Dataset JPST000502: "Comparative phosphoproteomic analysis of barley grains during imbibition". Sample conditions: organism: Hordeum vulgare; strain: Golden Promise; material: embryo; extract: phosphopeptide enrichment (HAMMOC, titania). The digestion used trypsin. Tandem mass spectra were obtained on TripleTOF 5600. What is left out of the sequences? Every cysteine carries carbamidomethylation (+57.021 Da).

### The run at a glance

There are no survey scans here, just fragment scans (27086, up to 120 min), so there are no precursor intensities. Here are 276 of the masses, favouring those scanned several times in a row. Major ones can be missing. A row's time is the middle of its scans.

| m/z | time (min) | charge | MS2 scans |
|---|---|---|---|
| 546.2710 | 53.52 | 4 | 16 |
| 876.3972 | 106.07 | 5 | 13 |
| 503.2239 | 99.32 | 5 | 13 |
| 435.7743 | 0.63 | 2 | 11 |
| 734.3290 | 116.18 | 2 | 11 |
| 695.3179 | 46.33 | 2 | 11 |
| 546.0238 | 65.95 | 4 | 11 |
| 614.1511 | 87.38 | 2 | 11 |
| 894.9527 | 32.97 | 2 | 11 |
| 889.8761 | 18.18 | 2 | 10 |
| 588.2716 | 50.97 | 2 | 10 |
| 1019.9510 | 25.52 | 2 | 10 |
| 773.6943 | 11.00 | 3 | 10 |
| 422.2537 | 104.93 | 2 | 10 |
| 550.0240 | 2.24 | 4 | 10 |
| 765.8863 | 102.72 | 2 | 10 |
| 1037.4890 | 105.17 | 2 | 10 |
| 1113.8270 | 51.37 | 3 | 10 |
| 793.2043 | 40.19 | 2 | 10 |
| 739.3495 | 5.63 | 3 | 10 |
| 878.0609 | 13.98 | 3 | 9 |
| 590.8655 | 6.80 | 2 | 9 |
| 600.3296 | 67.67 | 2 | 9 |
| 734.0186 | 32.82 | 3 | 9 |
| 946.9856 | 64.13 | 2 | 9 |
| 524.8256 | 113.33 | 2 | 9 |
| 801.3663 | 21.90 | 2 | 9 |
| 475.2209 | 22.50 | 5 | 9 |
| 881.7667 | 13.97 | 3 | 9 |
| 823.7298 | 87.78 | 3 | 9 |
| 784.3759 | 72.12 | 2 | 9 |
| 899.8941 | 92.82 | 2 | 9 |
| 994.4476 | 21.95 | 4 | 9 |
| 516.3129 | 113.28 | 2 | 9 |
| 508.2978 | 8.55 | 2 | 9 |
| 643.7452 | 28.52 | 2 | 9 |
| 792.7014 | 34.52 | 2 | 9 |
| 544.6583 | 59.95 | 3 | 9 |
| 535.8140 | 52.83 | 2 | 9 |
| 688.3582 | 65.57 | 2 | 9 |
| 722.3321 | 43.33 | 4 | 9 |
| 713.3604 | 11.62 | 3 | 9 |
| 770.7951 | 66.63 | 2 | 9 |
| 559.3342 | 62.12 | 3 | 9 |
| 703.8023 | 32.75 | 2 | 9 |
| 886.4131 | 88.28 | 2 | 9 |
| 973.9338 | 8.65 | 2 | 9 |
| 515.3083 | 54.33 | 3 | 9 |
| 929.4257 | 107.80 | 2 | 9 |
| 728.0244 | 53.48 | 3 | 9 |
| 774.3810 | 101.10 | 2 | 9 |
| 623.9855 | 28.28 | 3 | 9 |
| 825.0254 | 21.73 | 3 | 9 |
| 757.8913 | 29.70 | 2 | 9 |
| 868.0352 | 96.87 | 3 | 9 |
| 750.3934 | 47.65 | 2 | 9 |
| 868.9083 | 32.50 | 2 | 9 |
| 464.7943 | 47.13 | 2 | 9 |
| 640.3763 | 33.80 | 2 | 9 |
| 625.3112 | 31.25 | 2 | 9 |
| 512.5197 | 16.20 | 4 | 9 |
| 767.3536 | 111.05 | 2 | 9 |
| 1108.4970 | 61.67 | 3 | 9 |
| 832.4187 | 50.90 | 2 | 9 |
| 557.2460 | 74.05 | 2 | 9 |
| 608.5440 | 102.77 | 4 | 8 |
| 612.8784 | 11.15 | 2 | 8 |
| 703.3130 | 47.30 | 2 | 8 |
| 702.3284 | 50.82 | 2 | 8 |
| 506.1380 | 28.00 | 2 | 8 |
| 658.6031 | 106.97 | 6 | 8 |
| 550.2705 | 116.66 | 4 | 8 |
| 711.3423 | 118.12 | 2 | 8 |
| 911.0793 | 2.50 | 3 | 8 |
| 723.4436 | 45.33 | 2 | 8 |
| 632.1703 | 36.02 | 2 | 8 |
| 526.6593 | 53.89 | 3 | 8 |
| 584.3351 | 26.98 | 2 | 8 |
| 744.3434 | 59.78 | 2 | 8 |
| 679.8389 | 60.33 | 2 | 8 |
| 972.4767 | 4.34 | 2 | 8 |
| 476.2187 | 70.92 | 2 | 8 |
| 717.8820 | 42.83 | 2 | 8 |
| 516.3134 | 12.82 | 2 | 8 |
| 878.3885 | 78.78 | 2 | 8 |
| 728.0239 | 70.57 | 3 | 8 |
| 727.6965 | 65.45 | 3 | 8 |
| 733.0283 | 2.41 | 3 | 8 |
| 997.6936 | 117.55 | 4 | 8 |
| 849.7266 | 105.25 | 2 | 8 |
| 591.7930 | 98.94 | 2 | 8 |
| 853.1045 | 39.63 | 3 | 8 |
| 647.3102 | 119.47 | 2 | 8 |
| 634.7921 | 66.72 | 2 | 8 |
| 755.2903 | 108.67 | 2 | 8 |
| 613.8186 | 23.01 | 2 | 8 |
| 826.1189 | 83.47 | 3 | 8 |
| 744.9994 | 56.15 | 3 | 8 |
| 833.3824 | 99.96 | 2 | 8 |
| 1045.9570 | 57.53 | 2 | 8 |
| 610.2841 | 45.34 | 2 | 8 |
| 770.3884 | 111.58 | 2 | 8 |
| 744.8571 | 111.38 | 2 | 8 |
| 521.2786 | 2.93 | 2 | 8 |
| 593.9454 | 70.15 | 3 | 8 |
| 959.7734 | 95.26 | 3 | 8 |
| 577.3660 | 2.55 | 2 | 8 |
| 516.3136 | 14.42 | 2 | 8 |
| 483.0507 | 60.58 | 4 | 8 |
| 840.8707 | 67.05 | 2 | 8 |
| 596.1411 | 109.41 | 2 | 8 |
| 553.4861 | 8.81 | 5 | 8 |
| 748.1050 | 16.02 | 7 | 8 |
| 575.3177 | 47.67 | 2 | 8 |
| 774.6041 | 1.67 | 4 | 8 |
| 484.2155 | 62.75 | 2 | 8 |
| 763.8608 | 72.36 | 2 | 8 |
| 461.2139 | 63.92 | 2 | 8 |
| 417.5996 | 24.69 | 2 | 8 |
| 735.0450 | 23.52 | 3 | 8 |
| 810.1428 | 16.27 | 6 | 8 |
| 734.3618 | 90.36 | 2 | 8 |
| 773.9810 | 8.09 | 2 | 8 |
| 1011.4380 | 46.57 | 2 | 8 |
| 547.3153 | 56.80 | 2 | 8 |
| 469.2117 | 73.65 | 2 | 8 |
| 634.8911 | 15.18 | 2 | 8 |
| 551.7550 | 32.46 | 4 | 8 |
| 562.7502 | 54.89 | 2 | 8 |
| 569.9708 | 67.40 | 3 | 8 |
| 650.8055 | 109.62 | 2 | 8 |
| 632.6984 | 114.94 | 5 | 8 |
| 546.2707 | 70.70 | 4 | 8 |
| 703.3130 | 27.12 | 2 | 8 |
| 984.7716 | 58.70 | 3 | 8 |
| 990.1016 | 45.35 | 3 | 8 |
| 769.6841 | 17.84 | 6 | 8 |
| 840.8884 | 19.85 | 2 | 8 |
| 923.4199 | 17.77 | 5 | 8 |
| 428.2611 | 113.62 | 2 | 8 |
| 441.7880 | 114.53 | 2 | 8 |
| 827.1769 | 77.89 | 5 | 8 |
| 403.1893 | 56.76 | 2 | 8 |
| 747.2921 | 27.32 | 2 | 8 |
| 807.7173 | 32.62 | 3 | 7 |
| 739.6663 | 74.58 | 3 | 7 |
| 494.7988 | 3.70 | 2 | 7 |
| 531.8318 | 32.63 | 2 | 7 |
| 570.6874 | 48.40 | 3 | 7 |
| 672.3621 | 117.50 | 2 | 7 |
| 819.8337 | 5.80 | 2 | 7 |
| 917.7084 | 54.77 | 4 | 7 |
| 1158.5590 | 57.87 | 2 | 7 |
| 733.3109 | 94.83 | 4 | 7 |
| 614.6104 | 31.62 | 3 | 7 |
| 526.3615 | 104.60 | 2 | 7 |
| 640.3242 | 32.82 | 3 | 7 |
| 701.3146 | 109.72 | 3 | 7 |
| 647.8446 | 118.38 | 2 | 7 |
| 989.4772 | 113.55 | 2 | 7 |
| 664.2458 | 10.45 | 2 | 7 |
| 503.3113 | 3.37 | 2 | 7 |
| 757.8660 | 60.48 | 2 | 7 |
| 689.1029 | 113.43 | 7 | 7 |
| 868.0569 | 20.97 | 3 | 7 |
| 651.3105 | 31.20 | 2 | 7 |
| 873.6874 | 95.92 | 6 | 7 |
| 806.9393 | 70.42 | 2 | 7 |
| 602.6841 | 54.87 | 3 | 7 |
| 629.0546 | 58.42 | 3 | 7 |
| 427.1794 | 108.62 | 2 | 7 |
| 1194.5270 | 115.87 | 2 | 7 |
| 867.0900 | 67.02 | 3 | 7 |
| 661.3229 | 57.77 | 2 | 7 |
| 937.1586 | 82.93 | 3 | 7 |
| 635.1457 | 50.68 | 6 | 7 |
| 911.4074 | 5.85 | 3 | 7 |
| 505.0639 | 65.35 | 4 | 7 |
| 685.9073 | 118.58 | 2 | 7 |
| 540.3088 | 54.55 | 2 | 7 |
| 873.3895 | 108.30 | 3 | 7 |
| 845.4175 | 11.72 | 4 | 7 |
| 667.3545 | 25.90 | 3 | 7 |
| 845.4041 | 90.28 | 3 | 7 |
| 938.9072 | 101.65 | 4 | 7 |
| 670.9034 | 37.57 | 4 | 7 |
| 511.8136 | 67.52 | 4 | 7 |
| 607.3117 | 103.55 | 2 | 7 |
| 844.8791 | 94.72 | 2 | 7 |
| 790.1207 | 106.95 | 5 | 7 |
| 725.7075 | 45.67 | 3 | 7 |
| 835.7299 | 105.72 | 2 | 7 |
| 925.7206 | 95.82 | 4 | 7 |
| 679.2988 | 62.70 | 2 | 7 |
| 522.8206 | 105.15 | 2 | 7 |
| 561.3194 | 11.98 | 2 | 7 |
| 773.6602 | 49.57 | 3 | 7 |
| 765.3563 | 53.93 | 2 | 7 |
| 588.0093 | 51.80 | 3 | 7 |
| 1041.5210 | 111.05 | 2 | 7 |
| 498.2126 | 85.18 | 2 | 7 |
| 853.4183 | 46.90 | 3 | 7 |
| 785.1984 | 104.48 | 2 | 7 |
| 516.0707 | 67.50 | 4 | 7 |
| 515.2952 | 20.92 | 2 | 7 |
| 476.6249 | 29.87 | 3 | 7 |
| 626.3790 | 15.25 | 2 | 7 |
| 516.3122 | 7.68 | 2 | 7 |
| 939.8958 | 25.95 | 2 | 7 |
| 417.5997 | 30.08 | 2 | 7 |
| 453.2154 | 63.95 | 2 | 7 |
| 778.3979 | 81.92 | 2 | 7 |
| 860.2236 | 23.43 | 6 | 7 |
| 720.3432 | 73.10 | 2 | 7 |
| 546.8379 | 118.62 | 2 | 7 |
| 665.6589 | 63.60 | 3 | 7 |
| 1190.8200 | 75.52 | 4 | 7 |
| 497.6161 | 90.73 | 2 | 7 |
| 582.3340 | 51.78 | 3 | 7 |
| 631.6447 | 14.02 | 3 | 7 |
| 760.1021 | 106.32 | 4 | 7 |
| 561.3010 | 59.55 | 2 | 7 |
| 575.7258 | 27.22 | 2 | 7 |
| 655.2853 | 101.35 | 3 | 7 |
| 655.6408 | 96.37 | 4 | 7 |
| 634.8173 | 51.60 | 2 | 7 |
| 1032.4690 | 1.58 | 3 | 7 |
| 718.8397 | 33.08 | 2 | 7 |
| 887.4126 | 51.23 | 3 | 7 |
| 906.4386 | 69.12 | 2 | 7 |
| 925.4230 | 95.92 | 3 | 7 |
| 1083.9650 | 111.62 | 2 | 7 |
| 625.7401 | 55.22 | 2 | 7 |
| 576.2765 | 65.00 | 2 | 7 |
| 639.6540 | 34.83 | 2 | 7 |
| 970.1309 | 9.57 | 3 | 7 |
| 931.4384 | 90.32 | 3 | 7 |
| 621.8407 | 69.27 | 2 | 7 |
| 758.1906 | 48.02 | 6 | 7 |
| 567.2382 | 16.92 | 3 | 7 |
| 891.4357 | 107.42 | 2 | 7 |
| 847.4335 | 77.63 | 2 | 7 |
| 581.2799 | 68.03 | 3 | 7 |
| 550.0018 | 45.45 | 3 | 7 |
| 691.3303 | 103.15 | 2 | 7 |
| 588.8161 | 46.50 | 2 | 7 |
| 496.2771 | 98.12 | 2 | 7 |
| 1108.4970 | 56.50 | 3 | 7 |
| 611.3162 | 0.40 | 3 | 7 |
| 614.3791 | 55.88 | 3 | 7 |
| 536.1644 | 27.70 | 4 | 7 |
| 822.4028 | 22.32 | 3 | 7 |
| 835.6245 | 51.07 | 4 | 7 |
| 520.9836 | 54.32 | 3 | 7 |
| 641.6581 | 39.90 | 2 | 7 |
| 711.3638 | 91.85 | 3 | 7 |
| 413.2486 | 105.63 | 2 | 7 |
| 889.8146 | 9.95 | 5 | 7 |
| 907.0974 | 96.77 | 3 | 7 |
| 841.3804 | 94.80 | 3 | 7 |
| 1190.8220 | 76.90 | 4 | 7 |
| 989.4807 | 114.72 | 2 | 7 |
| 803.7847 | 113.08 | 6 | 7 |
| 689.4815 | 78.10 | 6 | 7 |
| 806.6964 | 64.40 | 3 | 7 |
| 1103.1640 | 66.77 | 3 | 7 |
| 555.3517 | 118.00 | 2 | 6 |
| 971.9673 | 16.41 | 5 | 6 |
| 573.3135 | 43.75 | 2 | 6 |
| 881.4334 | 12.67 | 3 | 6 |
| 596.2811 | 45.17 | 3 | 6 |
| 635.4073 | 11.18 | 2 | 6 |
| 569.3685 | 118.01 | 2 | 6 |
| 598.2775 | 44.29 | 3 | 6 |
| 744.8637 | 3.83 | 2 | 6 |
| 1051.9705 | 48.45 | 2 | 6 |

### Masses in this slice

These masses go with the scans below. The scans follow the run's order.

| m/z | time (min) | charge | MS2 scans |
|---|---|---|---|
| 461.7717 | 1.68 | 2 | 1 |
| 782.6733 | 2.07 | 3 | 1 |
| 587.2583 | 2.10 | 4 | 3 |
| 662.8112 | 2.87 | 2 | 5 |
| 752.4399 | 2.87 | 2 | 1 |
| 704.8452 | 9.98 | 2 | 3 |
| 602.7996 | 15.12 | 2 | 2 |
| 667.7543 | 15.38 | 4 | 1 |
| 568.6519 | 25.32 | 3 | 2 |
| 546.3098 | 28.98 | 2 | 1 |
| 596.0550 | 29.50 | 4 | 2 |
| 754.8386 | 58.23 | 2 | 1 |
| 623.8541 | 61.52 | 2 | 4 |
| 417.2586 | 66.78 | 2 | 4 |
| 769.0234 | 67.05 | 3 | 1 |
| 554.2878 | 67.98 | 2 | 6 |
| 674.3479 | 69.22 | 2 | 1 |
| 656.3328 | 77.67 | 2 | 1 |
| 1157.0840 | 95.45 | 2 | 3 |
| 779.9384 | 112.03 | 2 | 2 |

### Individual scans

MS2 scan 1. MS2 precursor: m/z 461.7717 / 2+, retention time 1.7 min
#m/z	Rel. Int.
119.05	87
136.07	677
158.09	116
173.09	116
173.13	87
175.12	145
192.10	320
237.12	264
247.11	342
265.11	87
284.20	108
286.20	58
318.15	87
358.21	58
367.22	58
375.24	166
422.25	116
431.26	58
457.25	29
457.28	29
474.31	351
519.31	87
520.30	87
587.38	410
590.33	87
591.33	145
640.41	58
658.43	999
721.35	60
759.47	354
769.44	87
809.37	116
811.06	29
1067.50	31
Fragment annotation:
- y1, 175.12
- y3, 375.24
- y4, 474.31
- y5, 587.38
- y6, 658.43
- y7, 759.47
- y1-NH3, 158.09
- y3-NH3, 358.21
- y4-NH3, 457.28
- y6-H2O, 640.41
- b2-H2O, 247.11
- b3-H2O, 318.15
- a2, 237.12
- ALV internal, 284.20
- immonium Y, 136.07
Peptide call: YTALVTVR, almost certain, 99%

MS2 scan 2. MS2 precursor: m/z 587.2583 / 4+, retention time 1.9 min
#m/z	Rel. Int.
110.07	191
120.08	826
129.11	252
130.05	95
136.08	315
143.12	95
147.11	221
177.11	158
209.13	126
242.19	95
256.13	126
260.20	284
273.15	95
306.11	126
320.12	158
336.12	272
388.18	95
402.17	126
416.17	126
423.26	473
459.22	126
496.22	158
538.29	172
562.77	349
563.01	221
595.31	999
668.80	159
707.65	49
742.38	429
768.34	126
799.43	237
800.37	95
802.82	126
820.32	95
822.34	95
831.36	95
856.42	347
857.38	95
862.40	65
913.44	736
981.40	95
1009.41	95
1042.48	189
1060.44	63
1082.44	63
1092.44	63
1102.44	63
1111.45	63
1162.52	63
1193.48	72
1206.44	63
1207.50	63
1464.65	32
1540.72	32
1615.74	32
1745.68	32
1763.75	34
Fragment annotation:
- y1, 147.11
- y2, 260.20
- y3, 423.26
- y4, 538.29
- y5, 595.31
- y6, 742.38
- y8, 856.42
- y9, 913.44
- y10, 1042.48
- y16, 1615.74
- b17++, 802.82
- y15-H2O, 1540.72
- b2-NH3, 209.13
- precursor-H3PO4++++, 562.77
- FGD internal, 320.12
- GDY internal, 336.12
- immonium H, 110.07
- immonium F, 120.08
- immonium Y, 136.08
Peptide call: KPSGGS(ph)HGGKDESEGGGFGDYLK, about even, 40%; KPS(ph)GGSHGGKDESEGGGFGDYLK, less likely, 35%; KPSGGSHGGKDES(ph)EGGGFGDYLK, less likely, 10%
Same sequence; the site is what is uncertain.

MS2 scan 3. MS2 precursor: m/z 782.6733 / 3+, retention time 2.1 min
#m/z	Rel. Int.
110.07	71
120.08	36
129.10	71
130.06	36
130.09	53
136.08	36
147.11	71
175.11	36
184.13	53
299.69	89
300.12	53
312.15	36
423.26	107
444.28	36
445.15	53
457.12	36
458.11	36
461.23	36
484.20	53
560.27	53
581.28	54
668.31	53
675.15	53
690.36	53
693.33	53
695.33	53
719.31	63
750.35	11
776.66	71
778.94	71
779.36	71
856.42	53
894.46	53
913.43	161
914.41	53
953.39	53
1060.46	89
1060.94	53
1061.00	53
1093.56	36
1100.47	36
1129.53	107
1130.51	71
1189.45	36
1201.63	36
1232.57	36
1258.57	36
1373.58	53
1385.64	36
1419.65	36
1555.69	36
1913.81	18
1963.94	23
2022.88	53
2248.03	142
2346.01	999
Fragment annotation:
- y1, 147.11
- y3, 423.26
- y8, 856.42
- y9, 913.43
- y11, 1129.53
- y12, 1258.57
- y13, 1373.58
- y21++, 1060.94
- b22++, 1100.47
- y1-H2O, 129.10
- y21-H3PO4, 2022.88
- y22-H3PO4++, 1060.46
- b12-H3PO4++, 560.27
- b14-H3PO4++, 668.31
- precursor-H2O+++, 776.66
- precursor, 2346.01
- immonium H, 110.07
- immonium F, 120.08
- immonium Y, 136.08
Peptide call: KPSGGS(ph)HGGKDESEGGGFGDYLK, about even, 55%; KPS(ph)GGSHGGKDESEGGGFGDYLK, less likely, 35%
Same sequence; the site is what is uncertain.

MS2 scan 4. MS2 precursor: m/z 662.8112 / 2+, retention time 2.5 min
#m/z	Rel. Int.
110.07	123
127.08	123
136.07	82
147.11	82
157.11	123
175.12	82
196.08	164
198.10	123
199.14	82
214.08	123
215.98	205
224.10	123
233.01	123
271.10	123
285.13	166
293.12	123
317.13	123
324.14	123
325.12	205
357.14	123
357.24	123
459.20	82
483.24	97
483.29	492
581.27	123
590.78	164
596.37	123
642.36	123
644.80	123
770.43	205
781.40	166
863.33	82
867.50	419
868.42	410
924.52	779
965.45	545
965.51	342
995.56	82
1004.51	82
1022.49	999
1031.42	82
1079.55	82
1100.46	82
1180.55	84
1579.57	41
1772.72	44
Fragment annotation:
- y1, 147.11
- y5, 581.27
- y7, 781.40
- y8, 868.42
- y9, 965.45
- y9++, 483.24
- y10, 1022.49
- y12, 1180.55
- y12++, 590.78
- y5-H3PO4, 483.29
- y6-H3PO4, 596.37
- y8-H3PO4, 770.43
- y9-H3PO4, 867.50
- y10-H3PO4, 924.52
- y11-H3PO4, 995.56
Peptide call: GSSAGPSSLGS(ph)PLK, almost certain, 99%

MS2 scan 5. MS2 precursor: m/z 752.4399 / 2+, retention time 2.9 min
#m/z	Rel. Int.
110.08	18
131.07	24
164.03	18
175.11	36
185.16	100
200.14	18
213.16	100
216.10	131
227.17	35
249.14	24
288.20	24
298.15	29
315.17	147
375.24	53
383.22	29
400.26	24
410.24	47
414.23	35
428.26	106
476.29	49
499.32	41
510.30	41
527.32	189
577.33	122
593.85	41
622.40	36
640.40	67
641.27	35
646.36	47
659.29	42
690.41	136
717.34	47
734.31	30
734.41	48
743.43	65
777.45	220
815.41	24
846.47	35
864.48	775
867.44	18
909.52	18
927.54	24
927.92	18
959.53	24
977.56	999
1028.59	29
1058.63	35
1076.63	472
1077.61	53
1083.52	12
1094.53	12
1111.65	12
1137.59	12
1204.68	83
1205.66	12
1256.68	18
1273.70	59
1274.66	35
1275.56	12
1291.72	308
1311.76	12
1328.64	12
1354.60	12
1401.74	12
Fragment annotation:
- y2, 288.20
- y3, 375.24
- y4, 476.29
- y5, 577.33
- y6, 690.41
- y7, 777.45
- y8, 864.48
- y9, 977.56
- y10, 1076.63
- y11, 1204.68
- y12, 1291.72
- y12++, 646.36
- b2, 213.16
- b4, 428.26
- b5, 527.32
- b6, 640.40
- b9, 927.54
- b10, 1028.59
- y8-H2O, 846.47
- y10-H2O, 1058.63
- y11-H2O++, 593.85
- y12-H2O, 1273.70
- b4-H2O, 410.24
- b5-NH3, 510.30
- b6-H2O, 622.40
- b9-H2O, 909.52
- b11-H2O, 1111.65
- b13-H2O, 1311.76
- a2, 185.16
- a5, 499.32
- precursor-H2O++, 743.43
- SQ internal, 216.10
- VSQ internal, 315.17
- VSQV internal, 414.23
Peptide call: LVSQVISSLTTSLR, almost certain, 99%

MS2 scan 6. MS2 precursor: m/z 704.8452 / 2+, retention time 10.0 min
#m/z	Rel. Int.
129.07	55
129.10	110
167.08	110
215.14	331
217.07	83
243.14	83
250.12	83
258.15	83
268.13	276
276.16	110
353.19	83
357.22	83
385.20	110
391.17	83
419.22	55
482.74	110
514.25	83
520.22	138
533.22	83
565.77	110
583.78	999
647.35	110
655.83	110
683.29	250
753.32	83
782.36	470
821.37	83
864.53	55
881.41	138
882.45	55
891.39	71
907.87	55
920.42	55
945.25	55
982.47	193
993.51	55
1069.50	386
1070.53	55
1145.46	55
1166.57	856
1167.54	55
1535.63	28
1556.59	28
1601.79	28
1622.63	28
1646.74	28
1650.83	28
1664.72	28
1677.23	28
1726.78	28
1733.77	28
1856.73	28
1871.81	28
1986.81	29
Fragment annotation:
- y2, 276.16
- y4, 520.22
- y5, 683.29
- y6, 782.36
- y8, 982.47
- y9, 1069.50
- y10, 1166.57
- y10++, 583.78
- b2, 243.14
- b5, 514.25
- y1-H2O, 129.10
- y2-H2O, 258.15
- y8-H2O++, 482.74
- a2, 215.14
Peptide call: EIPSSIVYEDEK, more likely than not, 80%; EIPSTVVYEDEK, less likely, 10%
Different peptides fit this precursor.

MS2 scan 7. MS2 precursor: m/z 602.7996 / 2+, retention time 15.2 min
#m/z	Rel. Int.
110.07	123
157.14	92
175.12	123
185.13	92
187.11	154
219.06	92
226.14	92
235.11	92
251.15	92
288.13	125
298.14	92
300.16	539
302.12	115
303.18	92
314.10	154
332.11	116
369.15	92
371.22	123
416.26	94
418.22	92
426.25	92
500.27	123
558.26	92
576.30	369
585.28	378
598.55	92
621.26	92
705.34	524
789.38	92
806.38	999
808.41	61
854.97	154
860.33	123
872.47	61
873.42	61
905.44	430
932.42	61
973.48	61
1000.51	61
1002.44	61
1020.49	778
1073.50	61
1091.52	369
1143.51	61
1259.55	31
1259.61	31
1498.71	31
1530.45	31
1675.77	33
Fragment annotation:
- y1, 175.12
- y3, 303.18
- y4, 416.26
- y5, 576.30
- y6, 705.34
- y7, 806.38
- y8, 905.44
- y9, 1020.49
- y10, 1091.52
- b2, 185.13
- b3, 300.16
- b5, 500.27
- b9, 973.48
- y10-H2O, 1073.50
- a2, 157.14
Peptide call: LADVTECLAGR, highly likely, 90%

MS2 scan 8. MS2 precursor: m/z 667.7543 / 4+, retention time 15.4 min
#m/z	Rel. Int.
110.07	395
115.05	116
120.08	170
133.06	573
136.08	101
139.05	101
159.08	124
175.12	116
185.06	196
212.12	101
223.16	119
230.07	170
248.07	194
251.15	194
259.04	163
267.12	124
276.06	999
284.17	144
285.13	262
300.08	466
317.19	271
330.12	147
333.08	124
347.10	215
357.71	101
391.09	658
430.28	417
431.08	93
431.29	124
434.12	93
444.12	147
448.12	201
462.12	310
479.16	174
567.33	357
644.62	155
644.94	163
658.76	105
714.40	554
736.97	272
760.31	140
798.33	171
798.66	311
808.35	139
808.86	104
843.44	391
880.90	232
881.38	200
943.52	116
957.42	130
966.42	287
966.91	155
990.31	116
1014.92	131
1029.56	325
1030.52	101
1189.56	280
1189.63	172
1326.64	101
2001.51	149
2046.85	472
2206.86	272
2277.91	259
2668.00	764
Fragment annotation:
- y1, 175.12
- y3, 317.19
- y4, 430.28
- y5, 567.33
- y5++, 284.17
- y6, 714.40
- y6++, 357.71
- y7, 843.44
- y9, 1029.56
- y10, 1189.56
- y11, 1326.64
- y13++, 808.35
- y17++, 966.42
- y17+++, 644.62
- y18, 2046.85
- y19, 2206.86
- y20, 2277.91
- y21+++, 798.33
- b2, 276.06
- b3, 391.09
- b4, 462.12
- y17-H2O++, 957.42
- y18-H2O++, 1014.92
- b4-H2O, 444.12
- a2, 248.07
- precursor, 2668.00
- HL-CO internal, 223.16
- HL internal, 251.15
- CDA internal, 347.10
- CDGD internal, 448.12
- immonium H, 110.07
- immonium F, 120.08
- y21+++ isotope, 798.66
Peptide call: DCDACDGDGSCEHCSVEFHLAAR, almost certain, 99%

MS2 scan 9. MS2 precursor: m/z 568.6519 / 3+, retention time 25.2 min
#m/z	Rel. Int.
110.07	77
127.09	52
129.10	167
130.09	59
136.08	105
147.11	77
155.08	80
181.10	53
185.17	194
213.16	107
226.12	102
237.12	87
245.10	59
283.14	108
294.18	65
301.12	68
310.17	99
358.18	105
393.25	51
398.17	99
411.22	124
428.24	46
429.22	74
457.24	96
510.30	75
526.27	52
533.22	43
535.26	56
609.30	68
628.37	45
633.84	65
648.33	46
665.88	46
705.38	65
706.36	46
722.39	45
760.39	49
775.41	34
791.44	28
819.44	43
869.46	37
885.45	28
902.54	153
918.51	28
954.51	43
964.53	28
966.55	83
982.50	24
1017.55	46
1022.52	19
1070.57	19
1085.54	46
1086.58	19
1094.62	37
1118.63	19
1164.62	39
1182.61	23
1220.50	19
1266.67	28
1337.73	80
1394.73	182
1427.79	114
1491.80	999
Fragment annotation:
- y1, 147.11
- y2, 310.17
- y3, 411.22
- y4, 510.30
- y8, 966.55
- y9, 1094.62
- y11, 1266.67
- y11++, 633.84
- y12, 1337.73
- y13, 1394.73
- y14, 1491.80
- b2, 213.16
- b10, 982.50
- y1-H2O, 129.10
- y8-CH4SO, 902.54
- y14-CH4SO, 1427.79
- a2, 185.17
- a10, 954.51
- PG-CO internal, 127.09
- PG internal, 155.08
- PM(ox) internal, 245.10
- PGAG internal, 283.14
- GAGD internal, 301.12
- PM(ox)I internal, 358.18
- immonium Y, 136.08
Peptide call: VIPGAGDKPM(ox)IVVTYK, almost certain, 99%

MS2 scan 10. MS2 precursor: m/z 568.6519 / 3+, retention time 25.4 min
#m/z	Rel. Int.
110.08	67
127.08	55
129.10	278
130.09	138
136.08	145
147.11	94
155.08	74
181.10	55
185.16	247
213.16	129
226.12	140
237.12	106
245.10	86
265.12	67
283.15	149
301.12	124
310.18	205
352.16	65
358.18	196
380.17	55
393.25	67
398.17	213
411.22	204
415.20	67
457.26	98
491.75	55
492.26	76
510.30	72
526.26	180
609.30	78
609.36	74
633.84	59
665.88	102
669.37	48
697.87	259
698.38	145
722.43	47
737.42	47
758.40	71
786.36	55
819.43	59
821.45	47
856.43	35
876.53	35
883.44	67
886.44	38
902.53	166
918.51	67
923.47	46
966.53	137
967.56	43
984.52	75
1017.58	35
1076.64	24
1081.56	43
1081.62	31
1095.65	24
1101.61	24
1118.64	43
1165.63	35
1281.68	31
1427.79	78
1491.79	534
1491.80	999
Same precursor as scan 9 and at about the same time. Recurring here: scan 9's b2, y1, y2, y3, y4, y8, y11++ and y14.
Fragment annotation:
- y1, 147.11
- y2, 310.18
- y3, 411.22
- y4, 510.30
- y5, 609.36
- y6, 722.43
- y8, 966.53
- y11++, 633.84
- y13++, 697.87
- y14, 1491.79
- b2, 213.16
- b10++, 491.75
- y1-H2O, 129.10
- y8-CH4SO, 902.53
- y14-CH4SO, 1427.79
- b10-CH4SO, 918.51
- a2, 185.16
- PGA internal, 226.12
- GAGD internal, 301.12
- PM(ox)I internal, 358.18
- PGAGD internal, 398.17
- PGAGDK internal, 526.26
- immonium Y, 136.08
Peptide call: VIPGAGDKPM(ox)IVVTYK, almost certain, 99%

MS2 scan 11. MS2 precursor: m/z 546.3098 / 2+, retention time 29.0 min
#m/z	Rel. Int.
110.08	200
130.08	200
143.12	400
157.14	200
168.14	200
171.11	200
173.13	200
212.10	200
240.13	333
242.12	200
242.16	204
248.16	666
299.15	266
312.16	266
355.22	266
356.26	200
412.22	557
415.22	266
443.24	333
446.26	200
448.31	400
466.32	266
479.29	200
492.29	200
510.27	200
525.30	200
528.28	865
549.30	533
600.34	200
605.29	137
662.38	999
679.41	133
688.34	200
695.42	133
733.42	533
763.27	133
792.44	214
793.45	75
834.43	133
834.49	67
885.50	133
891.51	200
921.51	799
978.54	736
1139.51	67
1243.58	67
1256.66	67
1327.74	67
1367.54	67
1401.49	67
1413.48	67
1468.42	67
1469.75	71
Fragment annotation:
- y2, 248.16
- y4, 492.29
- y5, 549.30
- y6, 662.38
- y7, 733.42
- y8, 834.49
- y9, 921.51
- y10, 978.54
- b2, 171.11
- b7, 600.34
- y1-NH3, 130.08
- b3-H2O, 240.13
- b5-H2O, 412.22
- b6-H2O, 525.30
- b8-H2O, 695.42
- a2, 143.12
Peptide call: LGSTAIGLMTK, almost certain, 99%

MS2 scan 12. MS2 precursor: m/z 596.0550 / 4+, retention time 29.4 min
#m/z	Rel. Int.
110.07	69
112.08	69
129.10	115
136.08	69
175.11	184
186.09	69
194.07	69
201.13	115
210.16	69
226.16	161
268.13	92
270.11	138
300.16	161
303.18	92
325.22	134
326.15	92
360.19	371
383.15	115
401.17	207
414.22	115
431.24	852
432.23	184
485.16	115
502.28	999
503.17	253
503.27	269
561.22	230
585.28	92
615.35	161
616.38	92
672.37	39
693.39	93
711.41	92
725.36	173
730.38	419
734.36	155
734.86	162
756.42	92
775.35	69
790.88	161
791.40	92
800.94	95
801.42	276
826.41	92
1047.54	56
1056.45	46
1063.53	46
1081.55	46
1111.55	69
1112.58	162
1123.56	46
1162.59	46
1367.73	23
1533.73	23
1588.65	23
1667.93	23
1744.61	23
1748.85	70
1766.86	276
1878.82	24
Fragment annotation:
- y2, 303.18
- y3, 360.19
- y4, 431.24
- y5, 502.28
- y6, 615.35
- y7, 730.38
- y8, 801.42
- b6, 711.41
- b10, 1111.55
- b14++, 734.36
- b15++, 790.88
- b16++, 826.41
- b17, 1766.86
- y15-H2O++, 734.86
- b6-H2O, 693.39
- b14-H2O++, 725.36
- b17-H2O, 1748.85
- GQ internal, 186.09
- PDG internal, 270.11
- LAD internal, 300.16
- PKV internal, 325.22
Peptide call: EEKPKVPSTDPDGSLADLAAGQR, highly likely, 90%

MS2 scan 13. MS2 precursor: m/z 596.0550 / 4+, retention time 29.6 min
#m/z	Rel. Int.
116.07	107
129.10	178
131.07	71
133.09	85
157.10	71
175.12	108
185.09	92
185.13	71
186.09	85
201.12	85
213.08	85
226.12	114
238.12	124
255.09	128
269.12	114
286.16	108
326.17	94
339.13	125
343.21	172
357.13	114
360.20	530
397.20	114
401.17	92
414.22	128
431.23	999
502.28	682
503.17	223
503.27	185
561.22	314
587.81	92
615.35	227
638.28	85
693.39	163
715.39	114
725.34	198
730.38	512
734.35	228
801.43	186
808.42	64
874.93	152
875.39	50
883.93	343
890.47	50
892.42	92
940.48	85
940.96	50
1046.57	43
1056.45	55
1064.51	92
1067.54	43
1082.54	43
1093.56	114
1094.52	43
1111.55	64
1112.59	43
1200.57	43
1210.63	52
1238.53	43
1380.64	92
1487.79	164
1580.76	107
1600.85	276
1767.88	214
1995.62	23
Same precursor as scan 12 and at about the same time. The peaks in common include that scan's b10, b14++, y3, y4, y5, y6, y7 and y8.
Fragment annotation:
- y1, 175.12
- y3, 360.20
- y4, 431.23
- y5, 502.28
- y6, 615.35
- y7, 730.38
- y8, 801.43
- b10, 1111.55
- b13, 1380.64
- b14++, 734.35
- b15, 1580.76
- b17++, 883.93
- b18++, 940.48
- y4-NH3, 414.22
- y19-NH3++, 940.96
- b3-H2O++, 185.09
- b6-H2O, 693.39
- b10-H2O, 1093.56
- b10-NH3, 1094.52
- b14-H2O++, 725.34
- b17-H2O++, 874.93
- GQ internal, 186.09
- SL internal, 201.12
- PSTD internal, 401.17
Peptide call: EEKPKVPSTDPDGSLADLAAGQR, highly likely, 90%

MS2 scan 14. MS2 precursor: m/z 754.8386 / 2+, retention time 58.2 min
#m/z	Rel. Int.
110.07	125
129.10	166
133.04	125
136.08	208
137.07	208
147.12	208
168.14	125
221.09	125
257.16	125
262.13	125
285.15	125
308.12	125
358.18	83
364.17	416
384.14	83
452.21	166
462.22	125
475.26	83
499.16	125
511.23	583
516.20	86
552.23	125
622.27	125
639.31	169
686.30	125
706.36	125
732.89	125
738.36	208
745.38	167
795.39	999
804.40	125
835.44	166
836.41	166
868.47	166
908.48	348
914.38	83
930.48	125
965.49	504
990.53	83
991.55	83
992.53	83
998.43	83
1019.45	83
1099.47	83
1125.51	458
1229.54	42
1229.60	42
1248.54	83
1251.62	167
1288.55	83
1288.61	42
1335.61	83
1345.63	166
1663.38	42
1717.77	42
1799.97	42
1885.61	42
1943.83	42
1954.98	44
Fragment annotation:
- y1, 147.12
- y3, 364.17
- y4, 511.23
- y6, 738.36
- y7, 795.39
- y8, 908.48
- y9, 965.49
- y10, 1125.51
- y12, 1345.63
- b2, 221.09
- b9, 998.43
- y1-H2O, 129.10
- y5-NH3, 622.27
- immonium Y, 136.08
Peptide call: YGYCGLGVQFCGK, almost certain, 99%

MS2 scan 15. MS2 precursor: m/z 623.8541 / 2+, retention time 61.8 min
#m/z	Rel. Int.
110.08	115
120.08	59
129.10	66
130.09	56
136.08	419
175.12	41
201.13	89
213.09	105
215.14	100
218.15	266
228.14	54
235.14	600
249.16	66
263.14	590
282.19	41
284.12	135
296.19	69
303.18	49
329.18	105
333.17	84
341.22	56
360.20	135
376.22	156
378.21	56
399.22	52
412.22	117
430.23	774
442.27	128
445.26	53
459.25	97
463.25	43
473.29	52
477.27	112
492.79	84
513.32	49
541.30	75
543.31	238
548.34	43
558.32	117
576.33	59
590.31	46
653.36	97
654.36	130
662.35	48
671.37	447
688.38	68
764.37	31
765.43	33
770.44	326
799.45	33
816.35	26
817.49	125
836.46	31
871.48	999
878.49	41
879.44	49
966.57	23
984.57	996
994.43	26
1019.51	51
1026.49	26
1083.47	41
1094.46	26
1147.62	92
Fragment annotation:
- y2, 218.15
- y3, 333.17
- y4, 430.23
- y5, 543.31
- y6, 671.37
- y7, 770.44
- y8, 871.48
- y9, 984.57
- y9++, 492.79
- y10, 1147.62
- b2, 263.14
- b3, 376.22
- b4, 477.27
- b5, 576.33
- b7, 817.49
- y1-NH3, 130.09
- y4-H2O, 412.22
- y6-H2O, 653.36
- y6-NH3, 654.36
- y9-H2O, 966.57
- b4-H2O, 459.25
- b5-H2O, 558.32
- a2, 235.14
- a5, 548.34
- PD internal, 213.09
- PDA internal, 284.12
- TVQ internal, 329.18
- ITVQ internal, 442.27
- immonium Y, 136.08
Peptide call: VYITVQLPDAK, almost certain, 99%

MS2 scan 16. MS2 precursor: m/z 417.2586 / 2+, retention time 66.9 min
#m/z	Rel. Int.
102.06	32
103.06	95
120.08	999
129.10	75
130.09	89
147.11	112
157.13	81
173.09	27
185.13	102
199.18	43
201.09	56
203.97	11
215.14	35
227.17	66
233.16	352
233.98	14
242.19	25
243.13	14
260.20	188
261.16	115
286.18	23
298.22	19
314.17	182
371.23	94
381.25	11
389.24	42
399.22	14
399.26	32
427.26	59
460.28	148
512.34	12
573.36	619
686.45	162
Fragment annotation:
- y1, 147.11
- y2, 260.20
- y3, 389.24
- y5, 573.36
- y6, 686.45
- b2, 261.16
- y1-H2O, 129.10
- y1-NH3, 130.09
- y2-H2O, 242.19
- y3-H2O, 371.23
- a2, 233.16
- LA-CO internal, 157.13
- LA internal, 185.13
- LE-CO internal, 215.14
- LE internal, 243.13
- LAL internal, 298.22
- ALE internal, 314.17
- LALE internal, 427.26
- immonium F, 120.08
Peptide call: FLALEIK, highly likely, 85%; anything else, less likely, 15%

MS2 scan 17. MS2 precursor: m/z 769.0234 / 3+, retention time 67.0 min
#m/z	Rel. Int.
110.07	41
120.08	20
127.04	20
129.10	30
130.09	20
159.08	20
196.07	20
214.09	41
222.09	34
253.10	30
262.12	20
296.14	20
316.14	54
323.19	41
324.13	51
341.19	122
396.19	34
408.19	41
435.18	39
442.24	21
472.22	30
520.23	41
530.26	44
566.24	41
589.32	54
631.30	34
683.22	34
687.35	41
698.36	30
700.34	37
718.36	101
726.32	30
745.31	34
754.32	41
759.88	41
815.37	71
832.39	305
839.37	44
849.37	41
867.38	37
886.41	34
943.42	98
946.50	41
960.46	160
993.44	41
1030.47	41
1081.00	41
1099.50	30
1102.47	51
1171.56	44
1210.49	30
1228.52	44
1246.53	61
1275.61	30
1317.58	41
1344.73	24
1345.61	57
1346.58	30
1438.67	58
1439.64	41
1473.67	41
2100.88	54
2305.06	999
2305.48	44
Fragment annotation:
- y3, 341.19
- y4, 442.24
- y6, 718.36
- y7, 832.39
- y8, 960.46
- y9++, 530.26
- y11, 1275.61
- y12, 1438.67
- y19++, 1081.00
- b8, 754.32
- b9, 867.38
- b10, 1030.47
- b12, 1246.53
- b13, 1345.61
- b14, 1473.67
- y1-NH3, 130.09
- y6-H2O, 700.34
- y7-NH3, 815.37
- y7-NH3++, 408.19
- y8-NH3, 943.42
- y8-NH3++, 472.22
- y10-NH3, 1171.56
- y17-NH3++, 993.44
- b3-H2O, 214.09
- b9-H2O, 849.37
- b11-H2O, 1099.50
- b12-H2O, 1228.52
- a8, 726.32
- precursor, 2305.06
- SA internal, 159.08
- ADH internal, 324.13
- immonium H, 110.07
- immonium F, 120.08
Peptide call: GSSAQADHIYSEVQNEFTHGK, almost certain, 99%

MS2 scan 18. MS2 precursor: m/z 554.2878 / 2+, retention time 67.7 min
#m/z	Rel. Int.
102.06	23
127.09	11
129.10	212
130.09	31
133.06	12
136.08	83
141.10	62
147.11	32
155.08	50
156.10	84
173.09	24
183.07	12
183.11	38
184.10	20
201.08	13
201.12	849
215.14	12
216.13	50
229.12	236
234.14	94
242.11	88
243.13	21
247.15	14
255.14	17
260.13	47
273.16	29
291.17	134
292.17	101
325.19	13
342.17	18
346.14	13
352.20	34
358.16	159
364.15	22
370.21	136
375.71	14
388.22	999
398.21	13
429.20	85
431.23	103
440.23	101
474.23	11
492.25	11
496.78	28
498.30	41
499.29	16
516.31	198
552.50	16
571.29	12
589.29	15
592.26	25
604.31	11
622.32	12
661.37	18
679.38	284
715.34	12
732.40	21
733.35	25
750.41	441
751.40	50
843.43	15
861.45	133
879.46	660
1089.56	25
Fragment annotation:
- y1, 147.11
- y2, 234.14
- y3, 291.17
- y4, 388.22
- y5, 516.31
- y6, 679.38
- y7, 750.41
- y7++, 375.71
- y8, 879.46
- y8++, 440.23
- y9++, 496.78
- b2, 229.12
- b3, 358.16
- b4, 429.20
- b5, 592.26
- y1-H2O, 129.10
- y1-NH3, 130.09
- y2-H2O, 216.13
- y3-H2O, 273.16
- y4-H2O, 370.21
- y5-H2O, 498.30
- y5-NH3, 499.29
- y6-H2O, 661.37
- y7-H2O, 732.40
- y8-H2O, 861.45
- y8-H2O++, 431.23
- a2, 201.12
- PG internal, 155.08
- IE-CO internal, 215.14
- PGS internal, 242.11
- IE internal, 243.13
- YK internal, 292.17
- EAY-H2O internal, 346.14
- EAY internal, 364.15
- EAYK internal, 492.25
- immonium E, 102.06
- immonium Y, 136.08
Peptide call: DIEAYKPGSK, almost certain, 99%

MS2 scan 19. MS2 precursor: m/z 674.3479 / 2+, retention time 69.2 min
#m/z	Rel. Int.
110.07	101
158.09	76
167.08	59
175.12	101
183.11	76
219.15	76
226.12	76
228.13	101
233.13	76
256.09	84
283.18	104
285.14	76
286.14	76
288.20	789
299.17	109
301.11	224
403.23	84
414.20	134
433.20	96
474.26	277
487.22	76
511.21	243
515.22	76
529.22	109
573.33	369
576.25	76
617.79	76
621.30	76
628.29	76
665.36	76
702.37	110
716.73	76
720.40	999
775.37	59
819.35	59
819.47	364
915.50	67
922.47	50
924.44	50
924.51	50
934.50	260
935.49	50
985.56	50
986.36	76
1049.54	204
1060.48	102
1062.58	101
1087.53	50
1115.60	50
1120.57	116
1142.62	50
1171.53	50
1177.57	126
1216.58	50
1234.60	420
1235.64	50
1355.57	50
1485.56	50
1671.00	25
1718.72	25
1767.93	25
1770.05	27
Fragment annotation:
- y1, 175.12
- y2, 288.20
- y3, 403.23
- y4, 474.26
- y5, 573.33
- y6, 720.40
- y7, 819.47
- y8, 934.50
- y9, 1049.54
- y10, 1120.57
- y11, 1177.57
- y12, 1234.60
- b3, 228.13
- b4, 299.17
- b5, 414.20
- b6, 529.22
- b7, 628.29
- b8, 775.37
- b11, 1060.48
- y1-NH3, 158.09
- y12-H2O, 1216.58
- b6-H2O, 511.21
- VAD internal, 286.14
- GGAD internal, 301.11
Peptide call: IGGADDVFVADIR, almost certain, 99%

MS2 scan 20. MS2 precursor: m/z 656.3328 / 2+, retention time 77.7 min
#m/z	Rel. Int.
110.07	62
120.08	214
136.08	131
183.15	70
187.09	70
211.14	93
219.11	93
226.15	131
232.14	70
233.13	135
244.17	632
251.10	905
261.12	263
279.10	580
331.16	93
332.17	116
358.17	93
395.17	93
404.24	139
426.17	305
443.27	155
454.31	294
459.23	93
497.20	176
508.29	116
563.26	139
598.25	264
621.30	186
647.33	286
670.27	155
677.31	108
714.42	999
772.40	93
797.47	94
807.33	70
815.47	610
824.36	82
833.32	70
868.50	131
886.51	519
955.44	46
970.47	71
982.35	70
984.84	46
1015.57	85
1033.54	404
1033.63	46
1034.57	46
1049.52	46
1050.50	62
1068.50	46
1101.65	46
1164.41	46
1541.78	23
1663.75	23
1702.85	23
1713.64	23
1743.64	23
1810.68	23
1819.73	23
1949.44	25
Fragment annotation:
- y2, 244.17
- y4, 454.31
- y6, 714.42
- y7, 815.47
- y8, 886.51
- b2, 279.10
- b3, 426.17
- b4, 497.20
- b5, 598.25
- b9, 1068.50
- y7-H2O, 797.47
- y8-H2O, 868.50
- y9-H2O, 1015.57
- y9-H2O++, 508.29
- b9-H2O, 1050.50
- a2, 251.10
- precursor-H2O++, 647.33
- PL-CO internal, 183.15
- PL internal, 211.14
- FA internal, 219.11
- PY internal, 261.12
- immonium F, 120.08
- immonium Y, 136.08
Peptide call: DYFATPYPLPK, almost certain, 99%

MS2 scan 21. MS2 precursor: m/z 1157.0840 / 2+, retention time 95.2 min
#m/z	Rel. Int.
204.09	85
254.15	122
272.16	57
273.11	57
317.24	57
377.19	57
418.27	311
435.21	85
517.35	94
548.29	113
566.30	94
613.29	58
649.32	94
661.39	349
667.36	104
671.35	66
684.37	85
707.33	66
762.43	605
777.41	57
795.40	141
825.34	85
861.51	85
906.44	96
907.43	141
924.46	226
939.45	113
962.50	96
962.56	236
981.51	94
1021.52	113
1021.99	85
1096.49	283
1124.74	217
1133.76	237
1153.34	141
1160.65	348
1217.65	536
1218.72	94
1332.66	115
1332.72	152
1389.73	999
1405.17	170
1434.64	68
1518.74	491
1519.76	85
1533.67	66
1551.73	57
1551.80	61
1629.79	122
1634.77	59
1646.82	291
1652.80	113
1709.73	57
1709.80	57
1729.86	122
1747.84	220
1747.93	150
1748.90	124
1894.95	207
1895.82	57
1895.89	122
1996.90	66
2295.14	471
Fragment annotation:
- y4, 418.27
- y7, 661.39
- y8, 762.43
- y9, 861.51
- y10, 962.56
- y12, 1160.65
- y13, 1217.65
- y14, 1332.72
- y15, 1389.73
- y16, 1518.74
- y17, 1646.82
- y19, 1894.95
- y20++, 1021.52
- b3, 272.16
- b5, 566.30
- b6, 667.36
- b7, 795.40
- b8, 924.46
- b10, 1096.49
- b15, 1551.73
- b16, 1652.80
- b17, 1709.80
- b19, 1895.89
- y17-NH3, 1629.79
- y18-H2O, 1729.86
- y19-NH3++, 939.45
- b3-H2O, 254.15
- b5-H2O, 548.29
- b8-H2O, 906.44
- b8-NH3, 907.43
- b14-H2O, 1434.64
- b16-H2O, 1634.77
Peptide call: GTIFFTQEGDGPTTVTGSVTGLK, almost certain, 99%

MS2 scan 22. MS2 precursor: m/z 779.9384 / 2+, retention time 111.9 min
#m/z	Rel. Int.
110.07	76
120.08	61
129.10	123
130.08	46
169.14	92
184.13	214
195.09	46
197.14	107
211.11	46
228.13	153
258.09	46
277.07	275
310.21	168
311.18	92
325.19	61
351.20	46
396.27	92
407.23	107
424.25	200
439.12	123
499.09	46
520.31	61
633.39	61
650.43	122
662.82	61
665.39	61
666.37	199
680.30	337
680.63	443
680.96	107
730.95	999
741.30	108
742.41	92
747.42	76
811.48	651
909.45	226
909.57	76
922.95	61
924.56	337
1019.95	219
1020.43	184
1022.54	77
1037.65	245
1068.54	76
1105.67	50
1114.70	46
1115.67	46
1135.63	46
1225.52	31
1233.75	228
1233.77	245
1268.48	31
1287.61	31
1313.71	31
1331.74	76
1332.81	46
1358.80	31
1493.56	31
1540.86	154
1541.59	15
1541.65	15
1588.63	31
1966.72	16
Fragment annotation:
- y7, 909.45
- y8, 1022.54
- y9, 1135.63
- y11, 1331.74
- y11++, 666.37
- b2, 228.13
- b3, 325.19
- b4, 424.25
- b6, 650.43
- y1-H2O, 129.10
- y7-H3PO4, 811.48
- y8-H3PO4, 924.56
- y9-H3PO4, 1037.65
- y11-H3PO4, 1233.77
- b2-NH3, 211.11
- b4-NH3, 407.23
- b5-NH3, 520.31
- b6-NH3, 633.39
- b10-H3PO4, 1114.70
- precursor-H3PO4++, 730.95
- PVL internal, 310.21
Peptide call: INPVLLPKRT(ph)AEK, almost certain, 99%

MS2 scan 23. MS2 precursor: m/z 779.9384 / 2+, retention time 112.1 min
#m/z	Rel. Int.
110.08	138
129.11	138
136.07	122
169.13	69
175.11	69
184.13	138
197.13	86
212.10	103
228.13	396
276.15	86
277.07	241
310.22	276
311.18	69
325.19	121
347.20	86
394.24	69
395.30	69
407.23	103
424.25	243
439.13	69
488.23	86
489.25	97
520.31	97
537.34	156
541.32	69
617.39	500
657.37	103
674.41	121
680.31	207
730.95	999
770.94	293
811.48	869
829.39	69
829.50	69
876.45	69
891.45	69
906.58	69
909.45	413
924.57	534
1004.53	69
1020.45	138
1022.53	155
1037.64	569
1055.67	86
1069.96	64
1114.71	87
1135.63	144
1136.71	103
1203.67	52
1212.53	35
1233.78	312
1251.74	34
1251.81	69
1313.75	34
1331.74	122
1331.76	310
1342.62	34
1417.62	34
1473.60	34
The same precursor as scan 22 and at about the same time. Recurring here: scan 22's b2, b3, b4, y7, y8, y9 and y11.
Fragment annotation:
- y2, 276.15
- y7, 909.45
- y8, 1022.53
- y9, 1135.63
- y11, 1331.74
- b2, 228.13
- b3, 325.19
- b4, 424.25
- b5, 537.34
- y7-H3PO4, 811.48
- y7-H2O, 891.45
- y8-H3PO4, 924.57
- y8-H2O, 1004.53
- y9-H3PO4, 1037.64
- y10-H3PO4, 1136.71
- y11-H3PO4, 1233.78
- y11-H2O, 1313.75
- y11-H3PO4++, 617.39
- y11-H2O++, 657.37
- y12-H3PO4++, 674.41
- b4-NH3, 407.23
- b5-NH3, 520.31
- b10-H3PO4, 1114.71
- precursor-H3PO4++, 730.95
- precursor-H2O++, 770.94
- PV-CO internal, 169.13
- PV internal, 197.13
- NP internal, 212.10
Peptide call: INPVLLPKRT(ph)AEK, almost certain, 99%

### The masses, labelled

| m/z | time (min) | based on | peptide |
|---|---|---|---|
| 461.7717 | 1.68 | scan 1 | YTALVTVR |
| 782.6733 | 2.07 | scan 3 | KPSGGS(ph)HGGKDESEGGGFGDYLK (site uncertain) |
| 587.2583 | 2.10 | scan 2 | KPSGGS(ph)HGGKDESEGGGFGDYLK (site uncertain) |
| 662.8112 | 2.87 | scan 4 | GSSAGPSSLGS(ph)PLK |
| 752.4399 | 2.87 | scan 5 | LVSQVISSLTTSLR |
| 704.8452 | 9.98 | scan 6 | EIPSSIVYEDEK (uncertain) |
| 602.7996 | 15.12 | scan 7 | LADVTECLAGR |
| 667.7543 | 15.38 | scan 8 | DCDACDGDGSCEHCSVEFHLAAR |
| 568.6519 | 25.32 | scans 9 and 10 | VIPGAGDKPM(ox)IVVTYK |
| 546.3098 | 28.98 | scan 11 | LGSTAIGLMTK |
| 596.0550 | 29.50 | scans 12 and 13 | EEKPKVPSTDPDGSLADLAAGQR |
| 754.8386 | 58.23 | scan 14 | YGYCGLGVQFCGK |
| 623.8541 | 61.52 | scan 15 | VYITVQLPDAK |
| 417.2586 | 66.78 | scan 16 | FLALEIK |
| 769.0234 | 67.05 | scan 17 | GSSAQADHIYSEVQNEFTHGK |
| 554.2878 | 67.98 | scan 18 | DIEAYKPGSK |
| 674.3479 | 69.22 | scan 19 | IGGADDVFVADIR |
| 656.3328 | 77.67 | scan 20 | DYFATPYPLPK |
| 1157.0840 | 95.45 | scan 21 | GTIFFTQEGDGPTTVTGSVTGLK |
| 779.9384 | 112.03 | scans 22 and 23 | INPVLLPKRT(ph)AEK |